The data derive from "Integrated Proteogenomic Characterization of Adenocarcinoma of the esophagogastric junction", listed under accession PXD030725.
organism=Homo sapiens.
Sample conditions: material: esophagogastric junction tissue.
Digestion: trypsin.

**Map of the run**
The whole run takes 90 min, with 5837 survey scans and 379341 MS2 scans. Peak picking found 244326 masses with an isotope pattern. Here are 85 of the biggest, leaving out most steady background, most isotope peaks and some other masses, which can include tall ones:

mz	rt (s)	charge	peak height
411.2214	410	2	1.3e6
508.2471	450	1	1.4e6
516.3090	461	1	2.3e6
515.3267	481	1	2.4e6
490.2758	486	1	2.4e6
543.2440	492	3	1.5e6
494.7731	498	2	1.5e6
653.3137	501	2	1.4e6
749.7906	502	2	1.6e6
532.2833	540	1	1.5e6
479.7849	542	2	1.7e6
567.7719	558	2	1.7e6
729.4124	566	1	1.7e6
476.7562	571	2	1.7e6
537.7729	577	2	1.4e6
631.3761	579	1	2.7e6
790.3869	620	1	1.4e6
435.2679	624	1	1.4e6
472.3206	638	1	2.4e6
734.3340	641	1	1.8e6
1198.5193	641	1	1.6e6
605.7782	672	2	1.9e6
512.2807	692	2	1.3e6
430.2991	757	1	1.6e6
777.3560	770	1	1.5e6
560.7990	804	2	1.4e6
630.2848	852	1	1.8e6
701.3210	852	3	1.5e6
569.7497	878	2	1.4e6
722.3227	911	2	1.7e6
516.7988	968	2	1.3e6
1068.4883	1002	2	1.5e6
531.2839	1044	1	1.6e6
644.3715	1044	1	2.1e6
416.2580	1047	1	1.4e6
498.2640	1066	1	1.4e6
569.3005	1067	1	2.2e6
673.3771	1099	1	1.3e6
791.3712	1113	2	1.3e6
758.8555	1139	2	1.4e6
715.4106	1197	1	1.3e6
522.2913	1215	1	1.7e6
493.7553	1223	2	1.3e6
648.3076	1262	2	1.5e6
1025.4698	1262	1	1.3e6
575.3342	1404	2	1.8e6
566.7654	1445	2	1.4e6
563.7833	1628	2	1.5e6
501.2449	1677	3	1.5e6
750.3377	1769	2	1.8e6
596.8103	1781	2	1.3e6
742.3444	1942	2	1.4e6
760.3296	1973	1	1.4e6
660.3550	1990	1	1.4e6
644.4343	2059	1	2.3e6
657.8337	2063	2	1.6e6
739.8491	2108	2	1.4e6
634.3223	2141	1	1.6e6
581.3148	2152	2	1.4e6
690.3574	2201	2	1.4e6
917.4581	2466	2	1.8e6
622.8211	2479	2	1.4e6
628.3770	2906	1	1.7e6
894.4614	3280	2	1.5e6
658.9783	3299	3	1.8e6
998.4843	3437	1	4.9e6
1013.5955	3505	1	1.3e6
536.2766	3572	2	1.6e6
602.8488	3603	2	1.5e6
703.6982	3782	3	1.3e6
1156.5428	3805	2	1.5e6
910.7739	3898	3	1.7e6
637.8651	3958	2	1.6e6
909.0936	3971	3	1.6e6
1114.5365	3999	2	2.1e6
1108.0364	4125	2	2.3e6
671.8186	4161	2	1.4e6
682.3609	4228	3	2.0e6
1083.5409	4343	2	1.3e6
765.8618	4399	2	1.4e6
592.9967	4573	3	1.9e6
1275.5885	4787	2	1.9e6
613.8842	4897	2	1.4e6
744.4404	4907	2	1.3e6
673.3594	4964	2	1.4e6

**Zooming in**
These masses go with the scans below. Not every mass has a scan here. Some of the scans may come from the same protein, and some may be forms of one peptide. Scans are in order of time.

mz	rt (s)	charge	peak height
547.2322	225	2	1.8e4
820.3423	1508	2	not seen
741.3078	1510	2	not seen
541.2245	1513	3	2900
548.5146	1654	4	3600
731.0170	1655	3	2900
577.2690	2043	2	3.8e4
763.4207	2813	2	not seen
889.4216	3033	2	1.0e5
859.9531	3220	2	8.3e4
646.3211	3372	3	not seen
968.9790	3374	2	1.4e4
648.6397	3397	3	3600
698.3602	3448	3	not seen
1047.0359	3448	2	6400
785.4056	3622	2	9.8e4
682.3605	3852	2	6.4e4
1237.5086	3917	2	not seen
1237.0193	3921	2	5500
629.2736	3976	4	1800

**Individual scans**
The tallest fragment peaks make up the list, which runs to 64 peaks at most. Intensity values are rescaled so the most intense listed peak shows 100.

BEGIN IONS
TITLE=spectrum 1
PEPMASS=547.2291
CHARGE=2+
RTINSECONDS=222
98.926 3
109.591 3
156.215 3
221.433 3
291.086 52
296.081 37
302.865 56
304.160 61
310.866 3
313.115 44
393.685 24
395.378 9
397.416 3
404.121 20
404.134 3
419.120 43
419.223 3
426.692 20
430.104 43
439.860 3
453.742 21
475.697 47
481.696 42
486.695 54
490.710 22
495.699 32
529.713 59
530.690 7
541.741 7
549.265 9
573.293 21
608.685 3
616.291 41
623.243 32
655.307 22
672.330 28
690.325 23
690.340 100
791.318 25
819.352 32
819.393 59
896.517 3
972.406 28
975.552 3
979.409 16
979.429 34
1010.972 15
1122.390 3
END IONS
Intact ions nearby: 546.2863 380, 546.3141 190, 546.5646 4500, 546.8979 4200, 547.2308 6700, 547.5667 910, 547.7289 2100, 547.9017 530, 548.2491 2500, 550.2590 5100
Fragment annotation: y2 +ER (304.16), y5 +EKE (690.34), y7 +C[Carbamidomethyl]E (979.41), b3 +NC[Carbamidomethyl]E (404.12), y5-H2O (672.33), y7-NH3 2+ (481.70), int(C[Carbamidomethyl]EE) (419.12)
Ranked matches: {"NC[Carbamidomethyl]EEKEER": "98%"}

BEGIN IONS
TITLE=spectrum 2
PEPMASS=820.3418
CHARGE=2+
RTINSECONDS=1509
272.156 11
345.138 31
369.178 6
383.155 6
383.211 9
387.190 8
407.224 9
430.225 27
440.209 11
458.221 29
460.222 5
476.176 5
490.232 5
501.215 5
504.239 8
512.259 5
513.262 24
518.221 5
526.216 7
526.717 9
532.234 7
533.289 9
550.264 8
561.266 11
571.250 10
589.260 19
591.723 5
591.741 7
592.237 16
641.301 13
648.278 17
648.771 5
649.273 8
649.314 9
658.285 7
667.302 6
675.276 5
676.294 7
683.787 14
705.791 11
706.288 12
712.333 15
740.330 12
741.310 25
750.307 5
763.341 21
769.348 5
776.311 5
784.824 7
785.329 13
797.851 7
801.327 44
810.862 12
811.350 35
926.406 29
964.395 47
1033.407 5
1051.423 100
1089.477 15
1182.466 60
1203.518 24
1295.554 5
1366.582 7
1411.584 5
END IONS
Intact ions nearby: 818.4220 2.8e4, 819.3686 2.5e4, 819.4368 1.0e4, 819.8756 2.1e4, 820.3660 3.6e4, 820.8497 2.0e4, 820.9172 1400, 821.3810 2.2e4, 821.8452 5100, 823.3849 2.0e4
Fragment annotation: y3 +HAR (383.21), y4 +E (512.26), y5 +E (641.30), y6 +C[Carbamidomethyl] (801.33), y7 +Y (964.40), y8 +S (1051.42), y8 2+ (526.22), y9 +M (1182.47), y9 2+ (591.74), y10 +L (1295.55), y10 2+ (648.28), y11 2+ +D (705.79), y12 2+ +A (741.31), y13 2+ +S (784.82), b4 (345.14), b5 +L (458.22), b6 +M (589.26), b7 +S (676.29), y8-H2O (1033.41), y13-NH3 2+ (776.31), b5-H2O (440.21), b6-H2O (571.25), b7-H2O (658.29), a5 (430.23), a6 (561.27), precursor-H2O 2+ (811.35), int(SADL) (387.19), y8 2+ 13C (526.72), y11 2+ 13C (706.29), y13 2+ 13C (785.33)
Ranked matches: {"ASADLMSYC[Carbamidomethyl]EEHAR": "99%"}
Probably co-isolated: TGLYNYYDDEKEK [z=2] - y4 (533.29), b6 (712.33), y6 (763.34), y7 (926.41), y8 (1089.48), y9 (1203.52), y10 (1366.58)

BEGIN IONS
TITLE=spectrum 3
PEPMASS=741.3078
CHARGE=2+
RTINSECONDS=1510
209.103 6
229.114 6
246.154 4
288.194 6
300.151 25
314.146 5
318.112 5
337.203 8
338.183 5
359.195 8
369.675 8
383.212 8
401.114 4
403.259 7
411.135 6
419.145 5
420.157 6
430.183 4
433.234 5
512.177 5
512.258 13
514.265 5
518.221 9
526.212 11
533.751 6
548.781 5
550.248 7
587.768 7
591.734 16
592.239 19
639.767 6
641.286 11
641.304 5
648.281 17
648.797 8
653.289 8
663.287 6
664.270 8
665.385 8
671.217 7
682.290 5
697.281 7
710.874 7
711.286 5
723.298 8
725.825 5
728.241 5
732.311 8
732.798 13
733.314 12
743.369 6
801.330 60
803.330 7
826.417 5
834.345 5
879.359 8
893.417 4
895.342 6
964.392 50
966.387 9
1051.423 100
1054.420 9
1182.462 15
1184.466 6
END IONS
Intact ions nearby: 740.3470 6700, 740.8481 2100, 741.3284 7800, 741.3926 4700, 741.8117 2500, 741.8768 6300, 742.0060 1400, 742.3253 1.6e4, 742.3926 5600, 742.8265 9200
Against scan 2, this peptide measures about 158.07 Da lighter. The peaks in common include that scan's y5, y6, y7, y8, y8 2+, y9, y9 2+ and y10 2+. Shifted by that mass: that scan's b5 to 300.15 (b3 here), b7 to 518.22 (b5 here).
Fragment annotation: y2 +AR (246.15), y3 +H (383.21), y4 +E (512.26), y5 +E (641.30), y6 +C[Carbamidomethyl] (801.33), y7 +Y (964.39), y8 +S (1051.42), y8 2+ (526.21), y9 +M (1182.46), y9 2+ (591.73), y10 2+ +L (648.28), b3 +ADL (300.15), b5 +MS (518.22), y10-NH3 2+ (639.77), y11-NH3 2+ (697.28), b6-H2O (663.29), precursor-H2O 2+ (732.31), precursor-NH3 2+ (732.80), int(HA) (209.10), y9 2+ 13C (592.24)
Ranked matches: {"ADLMSYC[Carbamidomethyl]EEHAR": "99%"}

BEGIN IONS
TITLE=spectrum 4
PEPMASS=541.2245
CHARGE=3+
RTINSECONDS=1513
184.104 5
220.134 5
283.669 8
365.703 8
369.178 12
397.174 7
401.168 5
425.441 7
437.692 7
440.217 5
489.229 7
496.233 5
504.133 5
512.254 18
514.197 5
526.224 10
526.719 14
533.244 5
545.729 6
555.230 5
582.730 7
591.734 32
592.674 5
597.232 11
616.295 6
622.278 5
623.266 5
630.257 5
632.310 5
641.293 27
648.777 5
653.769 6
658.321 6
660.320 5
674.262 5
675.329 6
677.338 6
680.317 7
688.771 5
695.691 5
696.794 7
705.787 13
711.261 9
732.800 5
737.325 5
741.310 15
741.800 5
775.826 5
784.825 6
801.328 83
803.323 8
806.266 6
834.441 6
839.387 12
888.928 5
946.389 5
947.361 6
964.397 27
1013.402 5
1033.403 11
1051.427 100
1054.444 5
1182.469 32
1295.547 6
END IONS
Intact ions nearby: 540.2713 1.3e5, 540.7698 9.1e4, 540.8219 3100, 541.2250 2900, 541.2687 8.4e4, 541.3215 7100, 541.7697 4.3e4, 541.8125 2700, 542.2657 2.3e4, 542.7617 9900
Compared with scan 2, the neutral mass is about 18.02 Da lighter. Recurring here: scan 2's y7, y8, y8 2+, y9, y9 2+, y10, y11 2+ and y12 2+. Shifted by that mass, divided by the ion's charge: scan 2's y13 2+ to 775.83.
Fragment annotation: y4 (512.25), y5 +E (641.29), y6 +C[Carbamidomethyl] (801.33), y6 2+ (401.17), y7 +Y (964.40), y8 +S (1051.43), y8 2+ (526.22), y9 +M (1182.47), y9 2+ (591.73), y10 +L (1295.55), y11 2+ +D (705.79), y12 2+ +A (741.31), y13 2+ +S[Dehydrated] (775.83), b5 (440.22), b12 2+ (688.77), y7-H2O (946.39), y7-NH3 (947.36), y8-H2O (1033.40), y9-H2O 2+ (582.73), y11-H2O 2+ (696.79), y12-NH3 2+ (732.80), b8-H2O (803.32), int(S[Dehydrated]ADL) (369.18)
Ranked matches: {"AS[Dehydrated]ADLMSYC[Carbamidomethyl]EEHAR": "85%", "anything else": "15%"}

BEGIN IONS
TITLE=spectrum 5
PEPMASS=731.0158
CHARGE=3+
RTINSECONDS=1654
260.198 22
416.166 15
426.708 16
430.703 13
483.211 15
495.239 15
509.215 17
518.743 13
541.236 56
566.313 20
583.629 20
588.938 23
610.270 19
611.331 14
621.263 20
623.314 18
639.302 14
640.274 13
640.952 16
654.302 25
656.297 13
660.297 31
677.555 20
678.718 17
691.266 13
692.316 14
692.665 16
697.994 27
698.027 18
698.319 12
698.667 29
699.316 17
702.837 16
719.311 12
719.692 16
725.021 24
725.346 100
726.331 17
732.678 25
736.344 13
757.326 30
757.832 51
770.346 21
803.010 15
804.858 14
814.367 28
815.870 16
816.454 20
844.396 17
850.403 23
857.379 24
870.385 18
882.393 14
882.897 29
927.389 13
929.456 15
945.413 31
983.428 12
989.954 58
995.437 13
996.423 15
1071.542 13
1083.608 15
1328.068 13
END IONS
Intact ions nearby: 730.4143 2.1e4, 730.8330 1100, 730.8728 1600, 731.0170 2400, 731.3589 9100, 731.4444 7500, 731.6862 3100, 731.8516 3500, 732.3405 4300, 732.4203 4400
Fragment annotation: y4 (639.30), y5 +M (770.35), y6 +S (857.38), y8 2+ +HS (541.24), y12 2+ (757.33), y14 2+ +HI (882.39), y16 2+ +TN (989.95), y16 3+ (660.30), y17 3+ +L (697.99), b15 2+ (850.40), y7-NH3 (927.39), y13-H2O 2+ (804.86), b13-NH3 2+ (702.84), precursor-H2O 3+ (725.02), precursor-NH3 3+ (725.35), y12 2+ 13C (757.83), y14 2+ 13C (882.90)
Ranked matches: {"VLTNHIHTGHHSSMFWMR": "90%"}

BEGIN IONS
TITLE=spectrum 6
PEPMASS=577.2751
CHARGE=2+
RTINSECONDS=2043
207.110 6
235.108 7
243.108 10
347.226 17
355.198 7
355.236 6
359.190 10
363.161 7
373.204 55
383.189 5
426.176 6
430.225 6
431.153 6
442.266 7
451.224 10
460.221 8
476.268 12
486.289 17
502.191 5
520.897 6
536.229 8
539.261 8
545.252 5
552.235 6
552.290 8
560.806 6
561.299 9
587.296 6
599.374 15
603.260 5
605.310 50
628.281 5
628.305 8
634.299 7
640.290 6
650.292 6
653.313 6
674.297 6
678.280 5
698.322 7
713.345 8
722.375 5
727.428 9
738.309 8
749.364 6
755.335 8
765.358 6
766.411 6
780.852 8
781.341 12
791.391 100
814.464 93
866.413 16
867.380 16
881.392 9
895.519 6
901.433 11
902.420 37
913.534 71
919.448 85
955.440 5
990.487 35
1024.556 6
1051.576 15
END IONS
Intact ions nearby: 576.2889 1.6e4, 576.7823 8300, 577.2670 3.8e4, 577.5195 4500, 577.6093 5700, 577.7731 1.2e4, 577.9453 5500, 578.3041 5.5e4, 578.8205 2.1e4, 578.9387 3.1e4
Fragment annotation: y3 +SLK (347.23), y4 +E (476.27), y5 +E (605.31), y6 +W (791.39), y7 +Q (919.45), y7 2+ (460.22), y8 +A (990.49), b2 +YA (235.11), b3 +Q (363.16), b5 +WE (678.28), y5-H2O (587.30), y7-H2O (901.43), y7-NH3 (902.42), y7-H2O 2+ (451.22), a2 (207.11), a5 (650.29)
Ranked matches: {"YAQWEESLK": "99%"}

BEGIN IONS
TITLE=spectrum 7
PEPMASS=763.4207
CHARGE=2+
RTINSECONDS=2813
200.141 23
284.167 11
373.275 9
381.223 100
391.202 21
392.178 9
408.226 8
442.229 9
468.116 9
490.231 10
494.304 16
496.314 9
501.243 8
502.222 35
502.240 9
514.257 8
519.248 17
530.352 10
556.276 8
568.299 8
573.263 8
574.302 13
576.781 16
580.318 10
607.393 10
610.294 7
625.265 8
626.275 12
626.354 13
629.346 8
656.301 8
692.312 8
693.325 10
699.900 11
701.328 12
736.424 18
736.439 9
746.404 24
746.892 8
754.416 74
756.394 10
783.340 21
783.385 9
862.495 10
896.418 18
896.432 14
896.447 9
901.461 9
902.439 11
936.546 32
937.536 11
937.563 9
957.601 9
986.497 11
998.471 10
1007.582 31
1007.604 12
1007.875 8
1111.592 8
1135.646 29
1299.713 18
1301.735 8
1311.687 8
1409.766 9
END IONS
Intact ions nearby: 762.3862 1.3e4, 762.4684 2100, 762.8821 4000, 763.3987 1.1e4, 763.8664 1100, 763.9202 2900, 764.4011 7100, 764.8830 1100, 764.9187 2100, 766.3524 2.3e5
Fragment annotation: y2 +HK (284.17), y3 +P (381.22), y4 +I (494.30), y5 +L (607.39), y6 +E (736.44), y8 +SL (936.55), y9 +A (1007.58), y10 +Q (1135.65), b3 +QVY (391.20), b4 +Q (519.25), b4-H2O (501.24), b4-NH3 (502.22), b5-NH3 (573.26), b8-NH3 (902.44), a2 (200.14), precursor-H2O 2+ (754.42)
Ranked matches: {"QVYQASLELIPHK": "99%"}

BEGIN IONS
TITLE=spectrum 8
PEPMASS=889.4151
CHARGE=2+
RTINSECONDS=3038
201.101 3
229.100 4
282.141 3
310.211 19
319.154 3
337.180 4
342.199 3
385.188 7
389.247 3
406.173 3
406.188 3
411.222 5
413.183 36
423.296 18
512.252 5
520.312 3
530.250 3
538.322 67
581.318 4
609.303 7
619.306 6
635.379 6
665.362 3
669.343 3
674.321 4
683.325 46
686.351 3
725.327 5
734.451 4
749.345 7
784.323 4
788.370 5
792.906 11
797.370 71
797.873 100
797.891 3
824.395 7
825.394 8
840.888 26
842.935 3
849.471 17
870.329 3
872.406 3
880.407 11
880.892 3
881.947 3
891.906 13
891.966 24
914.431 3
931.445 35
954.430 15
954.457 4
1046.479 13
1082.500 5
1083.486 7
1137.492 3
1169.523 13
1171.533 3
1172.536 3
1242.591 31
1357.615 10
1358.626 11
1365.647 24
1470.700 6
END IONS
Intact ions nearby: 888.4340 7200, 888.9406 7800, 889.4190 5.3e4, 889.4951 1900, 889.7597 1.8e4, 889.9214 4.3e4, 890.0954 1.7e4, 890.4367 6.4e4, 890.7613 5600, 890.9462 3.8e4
Fragment annotation: y3 +TLR (389.25), y5 +FE (665.36), y6 +C[Carbamidomethyl] (825.39), y7 +E (954.43), y8 +Q (1082.50), y9 +S (1169.52), y11 +PV (1365.65), y11 2+ (683.33), y13 2+ +PM (797.37), y14 2+ +S (840.89), b3 +PSP (282.14), b4 +M (413.18), b6 +PV (609.30), b8 +SQ (824.40), y11-H2O 2+ (674.32), y13-H2O 2+ (788.37), a4 (385.19), precursor-H2O 2+ (880.41), precursor-NH3 2+ (880.89), int(PMPVS) (512.25), y13 2+ 13C (797.87)
Ranked matches: {"PSPMPVSQEC[Carbamidomethyl]FETLR": "99%"}

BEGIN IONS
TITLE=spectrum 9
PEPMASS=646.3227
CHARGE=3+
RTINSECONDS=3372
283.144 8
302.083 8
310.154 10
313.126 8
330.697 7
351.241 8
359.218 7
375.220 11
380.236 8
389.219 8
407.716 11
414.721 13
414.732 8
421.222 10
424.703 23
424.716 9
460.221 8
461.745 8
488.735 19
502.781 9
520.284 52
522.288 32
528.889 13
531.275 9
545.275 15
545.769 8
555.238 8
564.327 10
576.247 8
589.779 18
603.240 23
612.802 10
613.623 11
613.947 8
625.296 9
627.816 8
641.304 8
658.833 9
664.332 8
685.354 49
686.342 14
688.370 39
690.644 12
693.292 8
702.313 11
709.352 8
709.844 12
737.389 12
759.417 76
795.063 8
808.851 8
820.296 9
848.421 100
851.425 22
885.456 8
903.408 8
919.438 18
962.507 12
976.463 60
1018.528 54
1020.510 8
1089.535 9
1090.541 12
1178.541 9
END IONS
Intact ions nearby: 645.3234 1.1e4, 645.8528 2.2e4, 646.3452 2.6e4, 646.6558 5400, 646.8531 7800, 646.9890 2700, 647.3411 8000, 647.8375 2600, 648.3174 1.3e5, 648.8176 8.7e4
Fragment annotation: y3 +EVK (375.22), y4 +F (522.29), y5 +Y (685.35), y6 +Y (848.42), y6 2+ (424.72), y8 +GI (1018.53), y9 +C[Carbamidomethyl] (1178.54), y9 2+ (589.78), y10 2+ +A (625.30), y12 2+ +PA (709.35), b3 +ATH (310.15), b5 +PI (520.28), b7 +PA (688.37), b8 +A (759.42), b9 +C[Carbamidomethyl] (919.44), b9 2+ (460.22), b10 +G (976.46), b10 2+ (488.74), b11 +I (1089.54), b11 2+ (545.28), int(YYFE) (603.24), b11 13C (1090.54)
Ranked matches: {"ATHPIPAAC[Carbamidomethyl]GIYYFEVK": "99%"}

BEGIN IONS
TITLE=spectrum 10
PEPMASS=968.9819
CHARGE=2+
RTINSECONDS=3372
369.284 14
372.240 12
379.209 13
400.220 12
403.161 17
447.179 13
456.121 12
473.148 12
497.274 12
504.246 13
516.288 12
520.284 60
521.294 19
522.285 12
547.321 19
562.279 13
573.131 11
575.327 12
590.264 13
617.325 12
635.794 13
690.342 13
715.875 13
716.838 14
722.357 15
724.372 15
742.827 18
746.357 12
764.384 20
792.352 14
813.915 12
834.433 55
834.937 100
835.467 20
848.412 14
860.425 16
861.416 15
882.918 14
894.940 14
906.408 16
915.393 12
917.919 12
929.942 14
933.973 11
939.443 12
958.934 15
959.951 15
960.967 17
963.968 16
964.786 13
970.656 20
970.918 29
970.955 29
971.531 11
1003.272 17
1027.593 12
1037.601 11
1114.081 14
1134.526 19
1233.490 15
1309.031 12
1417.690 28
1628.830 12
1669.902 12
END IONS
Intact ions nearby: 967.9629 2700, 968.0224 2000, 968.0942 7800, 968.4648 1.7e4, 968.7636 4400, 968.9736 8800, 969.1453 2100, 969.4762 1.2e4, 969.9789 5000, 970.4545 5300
Same neutral mass as scan 9, at another charge and at about the same time. Recurring here: scan 9's b5, y4 and y6.
Fragment annotation: y4 (522.29), y6 +YY (848.41), y12 (1417.69), b5 (520.28)
Ranked matches: {"ATHPIPAAC[Carbamidomethyl]GIYYFEVK": "60%", "anything else": "40%"}

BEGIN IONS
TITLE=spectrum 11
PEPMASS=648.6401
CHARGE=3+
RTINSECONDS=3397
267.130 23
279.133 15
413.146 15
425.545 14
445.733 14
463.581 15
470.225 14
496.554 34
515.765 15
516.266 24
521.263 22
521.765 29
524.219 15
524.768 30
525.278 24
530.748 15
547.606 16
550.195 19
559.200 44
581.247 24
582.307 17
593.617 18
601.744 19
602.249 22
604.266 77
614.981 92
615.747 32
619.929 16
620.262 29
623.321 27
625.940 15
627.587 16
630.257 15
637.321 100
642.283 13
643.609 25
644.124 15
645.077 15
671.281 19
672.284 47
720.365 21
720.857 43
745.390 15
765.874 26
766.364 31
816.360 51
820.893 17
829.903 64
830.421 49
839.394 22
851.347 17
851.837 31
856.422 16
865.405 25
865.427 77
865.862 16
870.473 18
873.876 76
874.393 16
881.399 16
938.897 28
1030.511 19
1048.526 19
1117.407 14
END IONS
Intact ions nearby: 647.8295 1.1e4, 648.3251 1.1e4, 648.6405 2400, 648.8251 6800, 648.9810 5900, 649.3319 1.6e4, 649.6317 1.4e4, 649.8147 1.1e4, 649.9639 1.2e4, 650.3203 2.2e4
Fragment annotation: y2 +TF (267.13), y5 +PC[Carbamidomethyl]F (671.28), b7 2+ (445.73), b9 +SA (1048.53), b9 2+ (524.77), b11 2+ +PQ (637.32), b14 2+ +PC[Carbamidomethyl]F (839.39), b9-H2O (1030.51), b9-H2O 2+ (515.77), b15-NH3 2+ (881.40)
Ranked matches: {"LHNFHQLSAPQPC[Carbamidomethyl]FTF": "65%", "anything else": "35%"}

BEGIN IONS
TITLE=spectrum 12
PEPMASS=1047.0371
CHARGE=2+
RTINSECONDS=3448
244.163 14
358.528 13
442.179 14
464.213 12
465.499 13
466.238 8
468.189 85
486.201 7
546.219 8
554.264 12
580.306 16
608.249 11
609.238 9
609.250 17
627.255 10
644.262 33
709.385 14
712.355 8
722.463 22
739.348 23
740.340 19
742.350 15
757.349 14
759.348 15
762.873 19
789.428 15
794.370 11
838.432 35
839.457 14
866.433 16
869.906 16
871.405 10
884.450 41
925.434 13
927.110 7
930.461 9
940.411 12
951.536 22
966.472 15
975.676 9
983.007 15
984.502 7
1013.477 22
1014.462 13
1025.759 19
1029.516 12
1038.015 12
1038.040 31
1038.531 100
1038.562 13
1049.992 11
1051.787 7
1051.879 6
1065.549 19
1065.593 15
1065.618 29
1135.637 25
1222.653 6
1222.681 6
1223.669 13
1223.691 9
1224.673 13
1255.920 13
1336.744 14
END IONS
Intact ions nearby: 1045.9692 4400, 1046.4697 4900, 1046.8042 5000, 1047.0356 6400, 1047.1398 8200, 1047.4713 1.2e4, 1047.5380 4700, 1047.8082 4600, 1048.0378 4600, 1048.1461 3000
Fragment annotation: y2 +PK (244.16), y6 (709.39), y7 +E (838.43), y8 +L (951.54), y10 +AI (1135.64), y11 +S (1222.68), y12 +N (1336.74), y16 2+ (884.45), b4 (486.20), b6 +SA (644.26), b7 +L (757.35), b8 +N (871.41), b17 2+ (925.43), b4-H2O (468.19), b7-H2O (739.35), b9-H2O (940.41), precursor-H2O 2+ (1038.04), precursor-NH3 2+ (1038.53), int(THNL) (466.24), y11 13C (1223.69)
Ranked matches: {"EPVC[Carbamidomethyl]SALNSAILETHNLPK": "99%"}

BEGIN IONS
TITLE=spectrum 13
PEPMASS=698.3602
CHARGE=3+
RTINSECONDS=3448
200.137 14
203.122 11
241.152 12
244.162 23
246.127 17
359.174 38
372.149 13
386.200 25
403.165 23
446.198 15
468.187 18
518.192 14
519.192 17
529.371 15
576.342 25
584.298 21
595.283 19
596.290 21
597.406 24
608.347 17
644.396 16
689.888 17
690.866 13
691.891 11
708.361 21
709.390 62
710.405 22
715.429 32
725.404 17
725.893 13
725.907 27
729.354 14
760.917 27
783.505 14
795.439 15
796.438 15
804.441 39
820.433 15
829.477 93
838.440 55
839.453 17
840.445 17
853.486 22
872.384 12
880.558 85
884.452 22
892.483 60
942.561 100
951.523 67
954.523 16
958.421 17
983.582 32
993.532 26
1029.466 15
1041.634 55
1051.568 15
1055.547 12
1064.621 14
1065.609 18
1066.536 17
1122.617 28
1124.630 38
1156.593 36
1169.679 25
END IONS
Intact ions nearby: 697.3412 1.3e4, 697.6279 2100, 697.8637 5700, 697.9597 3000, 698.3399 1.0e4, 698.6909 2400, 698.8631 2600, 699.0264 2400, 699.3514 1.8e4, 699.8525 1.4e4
Same neutral mass as scan 12, at another charge and at about the same time. The peaks in common include that scan's y2, y6, y7, y8 and y16 2+.
Fragment annotation: y2 +PK (244.16), y5 +HNL (608.35), y6 +T (709.39), y7 +E (838.44), y8 +L (951.52), y9 +I (1064.62), y13 2+ (725.40), y14 2+ +A (760.92), y15 2+ +S (804.44), y16 2+ +C[Carbamidomethyl] (884.45), b9 (958.42), b10 +A (1029.47), y7-H2O (820.43), y15-H2O 2+ (795.44), b4-H2O (468.19), int(SALN) (386.20), y13 2+ 13C (725.91)
Ranked matches: {"EPVC[Carbamidomethyl]SALNSAILETHNLPK": "99%"}

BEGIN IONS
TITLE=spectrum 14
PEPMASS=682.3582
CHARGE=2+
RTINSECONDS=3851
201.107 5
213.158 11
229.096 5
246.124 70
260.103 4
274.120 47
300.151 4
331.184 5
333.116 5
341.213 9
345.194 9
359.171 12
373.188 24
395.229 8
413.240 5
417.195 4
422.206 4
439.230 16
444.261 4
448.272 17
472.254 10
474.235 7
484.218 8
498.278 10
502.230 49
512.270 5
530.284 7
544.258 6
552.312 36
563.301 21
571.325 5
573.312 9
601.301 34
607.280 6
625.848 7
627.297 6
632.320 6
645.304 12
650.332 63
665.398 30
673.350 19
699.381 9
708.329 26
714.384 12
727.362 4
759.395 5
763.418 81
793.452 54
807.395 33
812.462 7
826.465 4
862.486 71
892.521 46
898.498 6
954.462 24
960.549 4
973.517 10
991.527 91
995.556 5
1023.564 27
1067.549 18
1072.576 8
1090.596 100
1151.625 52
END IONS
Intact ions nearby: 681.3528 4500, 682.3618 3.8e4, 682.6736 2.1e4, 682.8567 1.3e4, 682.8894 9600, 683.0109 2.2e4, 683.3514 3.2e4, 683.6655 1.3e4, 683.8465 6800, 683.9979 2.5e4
Fragment annotation: y4 (448.27), y5 +D (563.30), y6 +S (650.33), y7 +I (763.42), y8 +V (862.49), y9 +E (991.53), y10 +V (1090.60), b2 +C[Carbamidomethyl]I (274.12), b3 +V (373.19), b4 +E (502.23), b5 +V (601.30), b6 +I (714.38), y6-H2O (632.32), y9-H2O (973.52), y10-H2O (1072.58), b4-H2O (484.22), a2 (246.12), a3 (345.19), a4 (474.24), precursor-H2O 2+ (673.35), int(IV) (213.16), int(ISDT) (417.20)
Ranked matches: {"C[Carbamidomethyl]IVEVISDTLSK": "99%"}

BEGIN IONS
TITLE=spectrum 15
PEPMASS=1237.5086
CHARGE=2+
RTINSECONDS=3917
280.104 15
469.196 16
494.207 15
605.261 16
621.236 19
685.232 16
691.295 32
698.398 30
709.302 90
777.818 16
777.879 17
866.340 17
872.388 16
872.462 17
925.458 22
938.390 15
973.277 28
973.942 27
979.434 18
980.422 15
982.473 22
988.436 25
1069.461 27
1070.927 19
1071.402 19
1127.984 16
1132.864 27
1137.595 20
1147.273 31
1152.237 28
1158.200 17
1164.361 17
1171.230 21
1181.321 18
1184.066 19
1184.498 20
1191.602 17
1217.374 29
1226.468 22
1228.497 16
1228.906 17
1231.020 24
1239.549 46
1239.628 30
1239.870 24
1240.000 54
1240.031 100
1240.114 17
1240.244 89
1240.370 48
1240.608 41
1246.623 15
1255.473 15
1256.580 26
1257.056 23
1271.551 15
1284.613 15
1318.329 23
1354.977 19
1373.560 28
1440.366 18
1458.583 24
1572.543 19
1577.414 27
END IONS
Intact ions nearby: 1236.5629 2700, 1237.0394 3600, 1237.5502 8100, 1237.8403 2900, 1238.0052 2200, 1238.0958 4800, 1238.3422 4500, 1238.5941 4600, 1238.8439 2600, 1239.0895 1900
Fragment annotation: y8 (938.39), y12 (1458.58), b6 (709.30), b7 +Y (872.39), b12 (1373.56), b17 2+ (988.44), y11-NH3 (1255.47), b6-H2O (691.30), b10-H2O (1184.50), b17-H2O 2+ (979.43), precursor-H2O 2+ (1228.50)
Ranked matches: {"LLDDHDYGSWGNYN[Deamidated]NPLYDDS": "25%", "LLDDHDYGSWGNYNN[Deamidated]PLYDDS": "15%", "LLDDHDYGSWGNYNNPLYDDS picked at isotope +1": "5%", "LLDDHDYGSWGN[Deamidated]YNNPLYDDS": "5%", "anything else": "50%"}

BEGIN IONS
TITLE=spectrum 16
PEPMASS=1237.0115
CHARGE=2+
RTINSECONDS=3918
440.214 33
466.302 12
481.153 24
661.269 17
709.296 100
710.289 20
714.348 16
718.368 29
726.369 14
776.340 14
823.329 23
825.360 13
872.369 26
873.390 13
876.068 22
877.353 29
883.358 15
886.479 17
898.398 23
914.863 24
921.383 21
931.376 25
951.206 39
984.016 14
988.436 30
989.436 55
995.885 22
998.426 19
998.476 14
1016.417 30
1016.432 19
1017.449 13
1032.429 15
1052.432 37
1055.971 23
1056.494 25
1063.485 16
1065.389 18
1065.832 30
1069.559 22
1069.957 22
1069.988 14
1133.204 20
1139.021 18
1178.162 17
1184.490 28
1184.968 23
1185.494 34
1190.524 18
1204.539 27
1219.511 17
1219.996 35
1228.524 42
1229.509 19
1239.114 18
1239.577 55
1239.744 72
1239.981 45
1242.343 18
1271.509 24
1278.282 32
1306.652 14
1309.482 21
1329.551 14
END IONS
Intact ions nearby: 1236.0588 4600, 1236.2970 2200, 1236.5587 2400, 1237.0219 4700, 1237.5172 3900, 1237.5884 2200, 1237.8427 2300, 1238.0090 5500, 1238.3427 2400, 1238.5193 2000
Fragment annotation: y6 (709.30), y7 +N (823.33), y11 (1271.51), b7 (872.37), b9 +GS (1016.43), b16 2+ (931.38), b20 2+ (1184.49), y4-H2O (481.15), b9-H2O (998.43)
Ranked matches: {"LLDDHDYGSWGNYNNPLYDDS": "90%"}

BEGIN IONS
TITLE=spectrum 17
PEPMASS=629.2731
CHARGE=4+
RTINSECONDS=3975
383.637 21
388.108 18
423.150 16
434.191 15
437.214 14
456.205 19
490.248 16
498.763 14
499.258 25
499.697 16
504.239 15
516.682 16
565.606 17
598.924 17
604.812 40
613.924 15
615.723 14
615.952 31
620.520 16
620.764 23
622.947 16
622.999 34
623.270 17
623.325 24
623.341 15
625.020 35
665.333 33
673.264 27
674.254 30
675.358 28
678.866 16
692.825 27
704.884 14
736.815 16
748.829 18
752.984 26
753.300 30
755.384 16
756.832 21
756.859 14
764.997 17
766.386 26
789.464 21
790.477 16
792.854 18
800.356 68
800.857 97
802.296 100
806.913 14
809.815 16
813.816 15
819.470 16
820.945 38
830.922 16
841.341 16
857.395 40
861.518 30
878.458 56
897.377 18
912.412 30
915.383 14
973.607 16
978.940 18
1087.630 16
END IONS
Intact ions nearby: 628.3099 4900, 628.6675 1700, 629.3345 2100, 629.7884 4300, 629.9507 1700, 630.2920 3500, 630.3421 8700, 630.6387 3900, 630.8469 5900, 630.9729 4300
Fragment annotation: none made
Ranked matches: not identified

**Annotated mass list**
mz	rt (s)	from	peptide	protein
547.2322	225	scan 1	NC[Carbamidomethyl]EEKEER	CRNKL1
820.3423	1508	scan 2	ASADLMSYC[Carbamidomethyl]EEHAR	GNG12
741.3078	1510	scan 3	ADLMSYC[Carbamidomethyl]EEHAR	GNG12
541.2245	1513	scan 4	AS[Dehydrated]ADLMSYC[Carbamidomethyl]EEHAR	GNG12
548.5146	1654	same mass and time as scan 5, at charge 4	VLTNHIHTGHHSSMFWMR	PRMT5
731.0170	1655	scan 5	VLTNHIHTGHHSSMFWMR	PRMT5
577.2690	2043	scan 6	YAQWEESLK	CRNKL1
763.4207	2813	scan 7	QVYQASLELIPHK	CRNKL1
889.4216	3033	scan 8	PSPMPVSQEC[Carbamidomethyl]FETLR	CHGA
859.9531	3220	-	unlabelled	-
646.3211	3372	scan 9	ATHPIPAAC[Carbamidomethyl]GIYYFEVK	RANBP9 (or a close relative)
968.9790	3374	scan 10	ATHPIPAAC[Carbamidomethyl]GIYYFEVK (uncertain)	RANBP9 (or a close relative), if the peptide is right
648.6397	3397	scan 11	LHNFHQLSAPQPC[Carbamidomethyl]FTF (uncertain)	PRMT5, if the peptide is right
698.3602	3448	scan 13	EPVC[Carbamidomethyl]SALNSAILETHNLPK	RANBP9
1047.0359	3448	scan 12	EPVC[Carbamidomethyl]SALNSAILETHNLPK	RANBP9
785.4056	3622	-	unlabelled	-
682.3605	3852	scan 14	C[Carbamidomethyl]IVEVISDTLSK	CHGA
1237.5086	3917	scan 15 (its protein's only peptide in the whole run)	LLDDHDYGSWGNYN[Deamidated]NPLYDDS (only a guess)	PARM1, if the peptide is right (rests on one peptide)
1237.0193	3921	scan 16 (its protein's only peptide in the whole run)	LLDDHDYGSWGNYNNPLYDDS	PARM1 (rests on one peptide)
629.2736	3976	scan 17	unlabelled	-

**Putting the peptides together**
- Scans 1, 6 and 7: 3 peptides of Crooked neck-like protein 1 (CRNKL1, Q9BZJ0). These scans cover residues 248-256, 556-568 and 744-751 of its 848 residues.
- Scans 2, 3 and 4: 2 peptides of Guanine nucleotide-binding protein G(I)/G(S)/G(O) subunit gamma-12 (GNG12, Q9UBI6). These scans cover residues 35-48 of its 72 residues.
- Scans 8 and 14: 2 peptides of Chromogranin-A (CHGA, P10645). These scans cover residues 35-61 of its 457 residues.
- Scans 9, 12 and 13: 2 peptides of Ran-binding protein 9 (RANBP9, Q96S59). These scans cover residues 204-220 and 675-693 of its 729 residues. 1 of the peptides could also come from a close relative. Scan 10 may belong here too.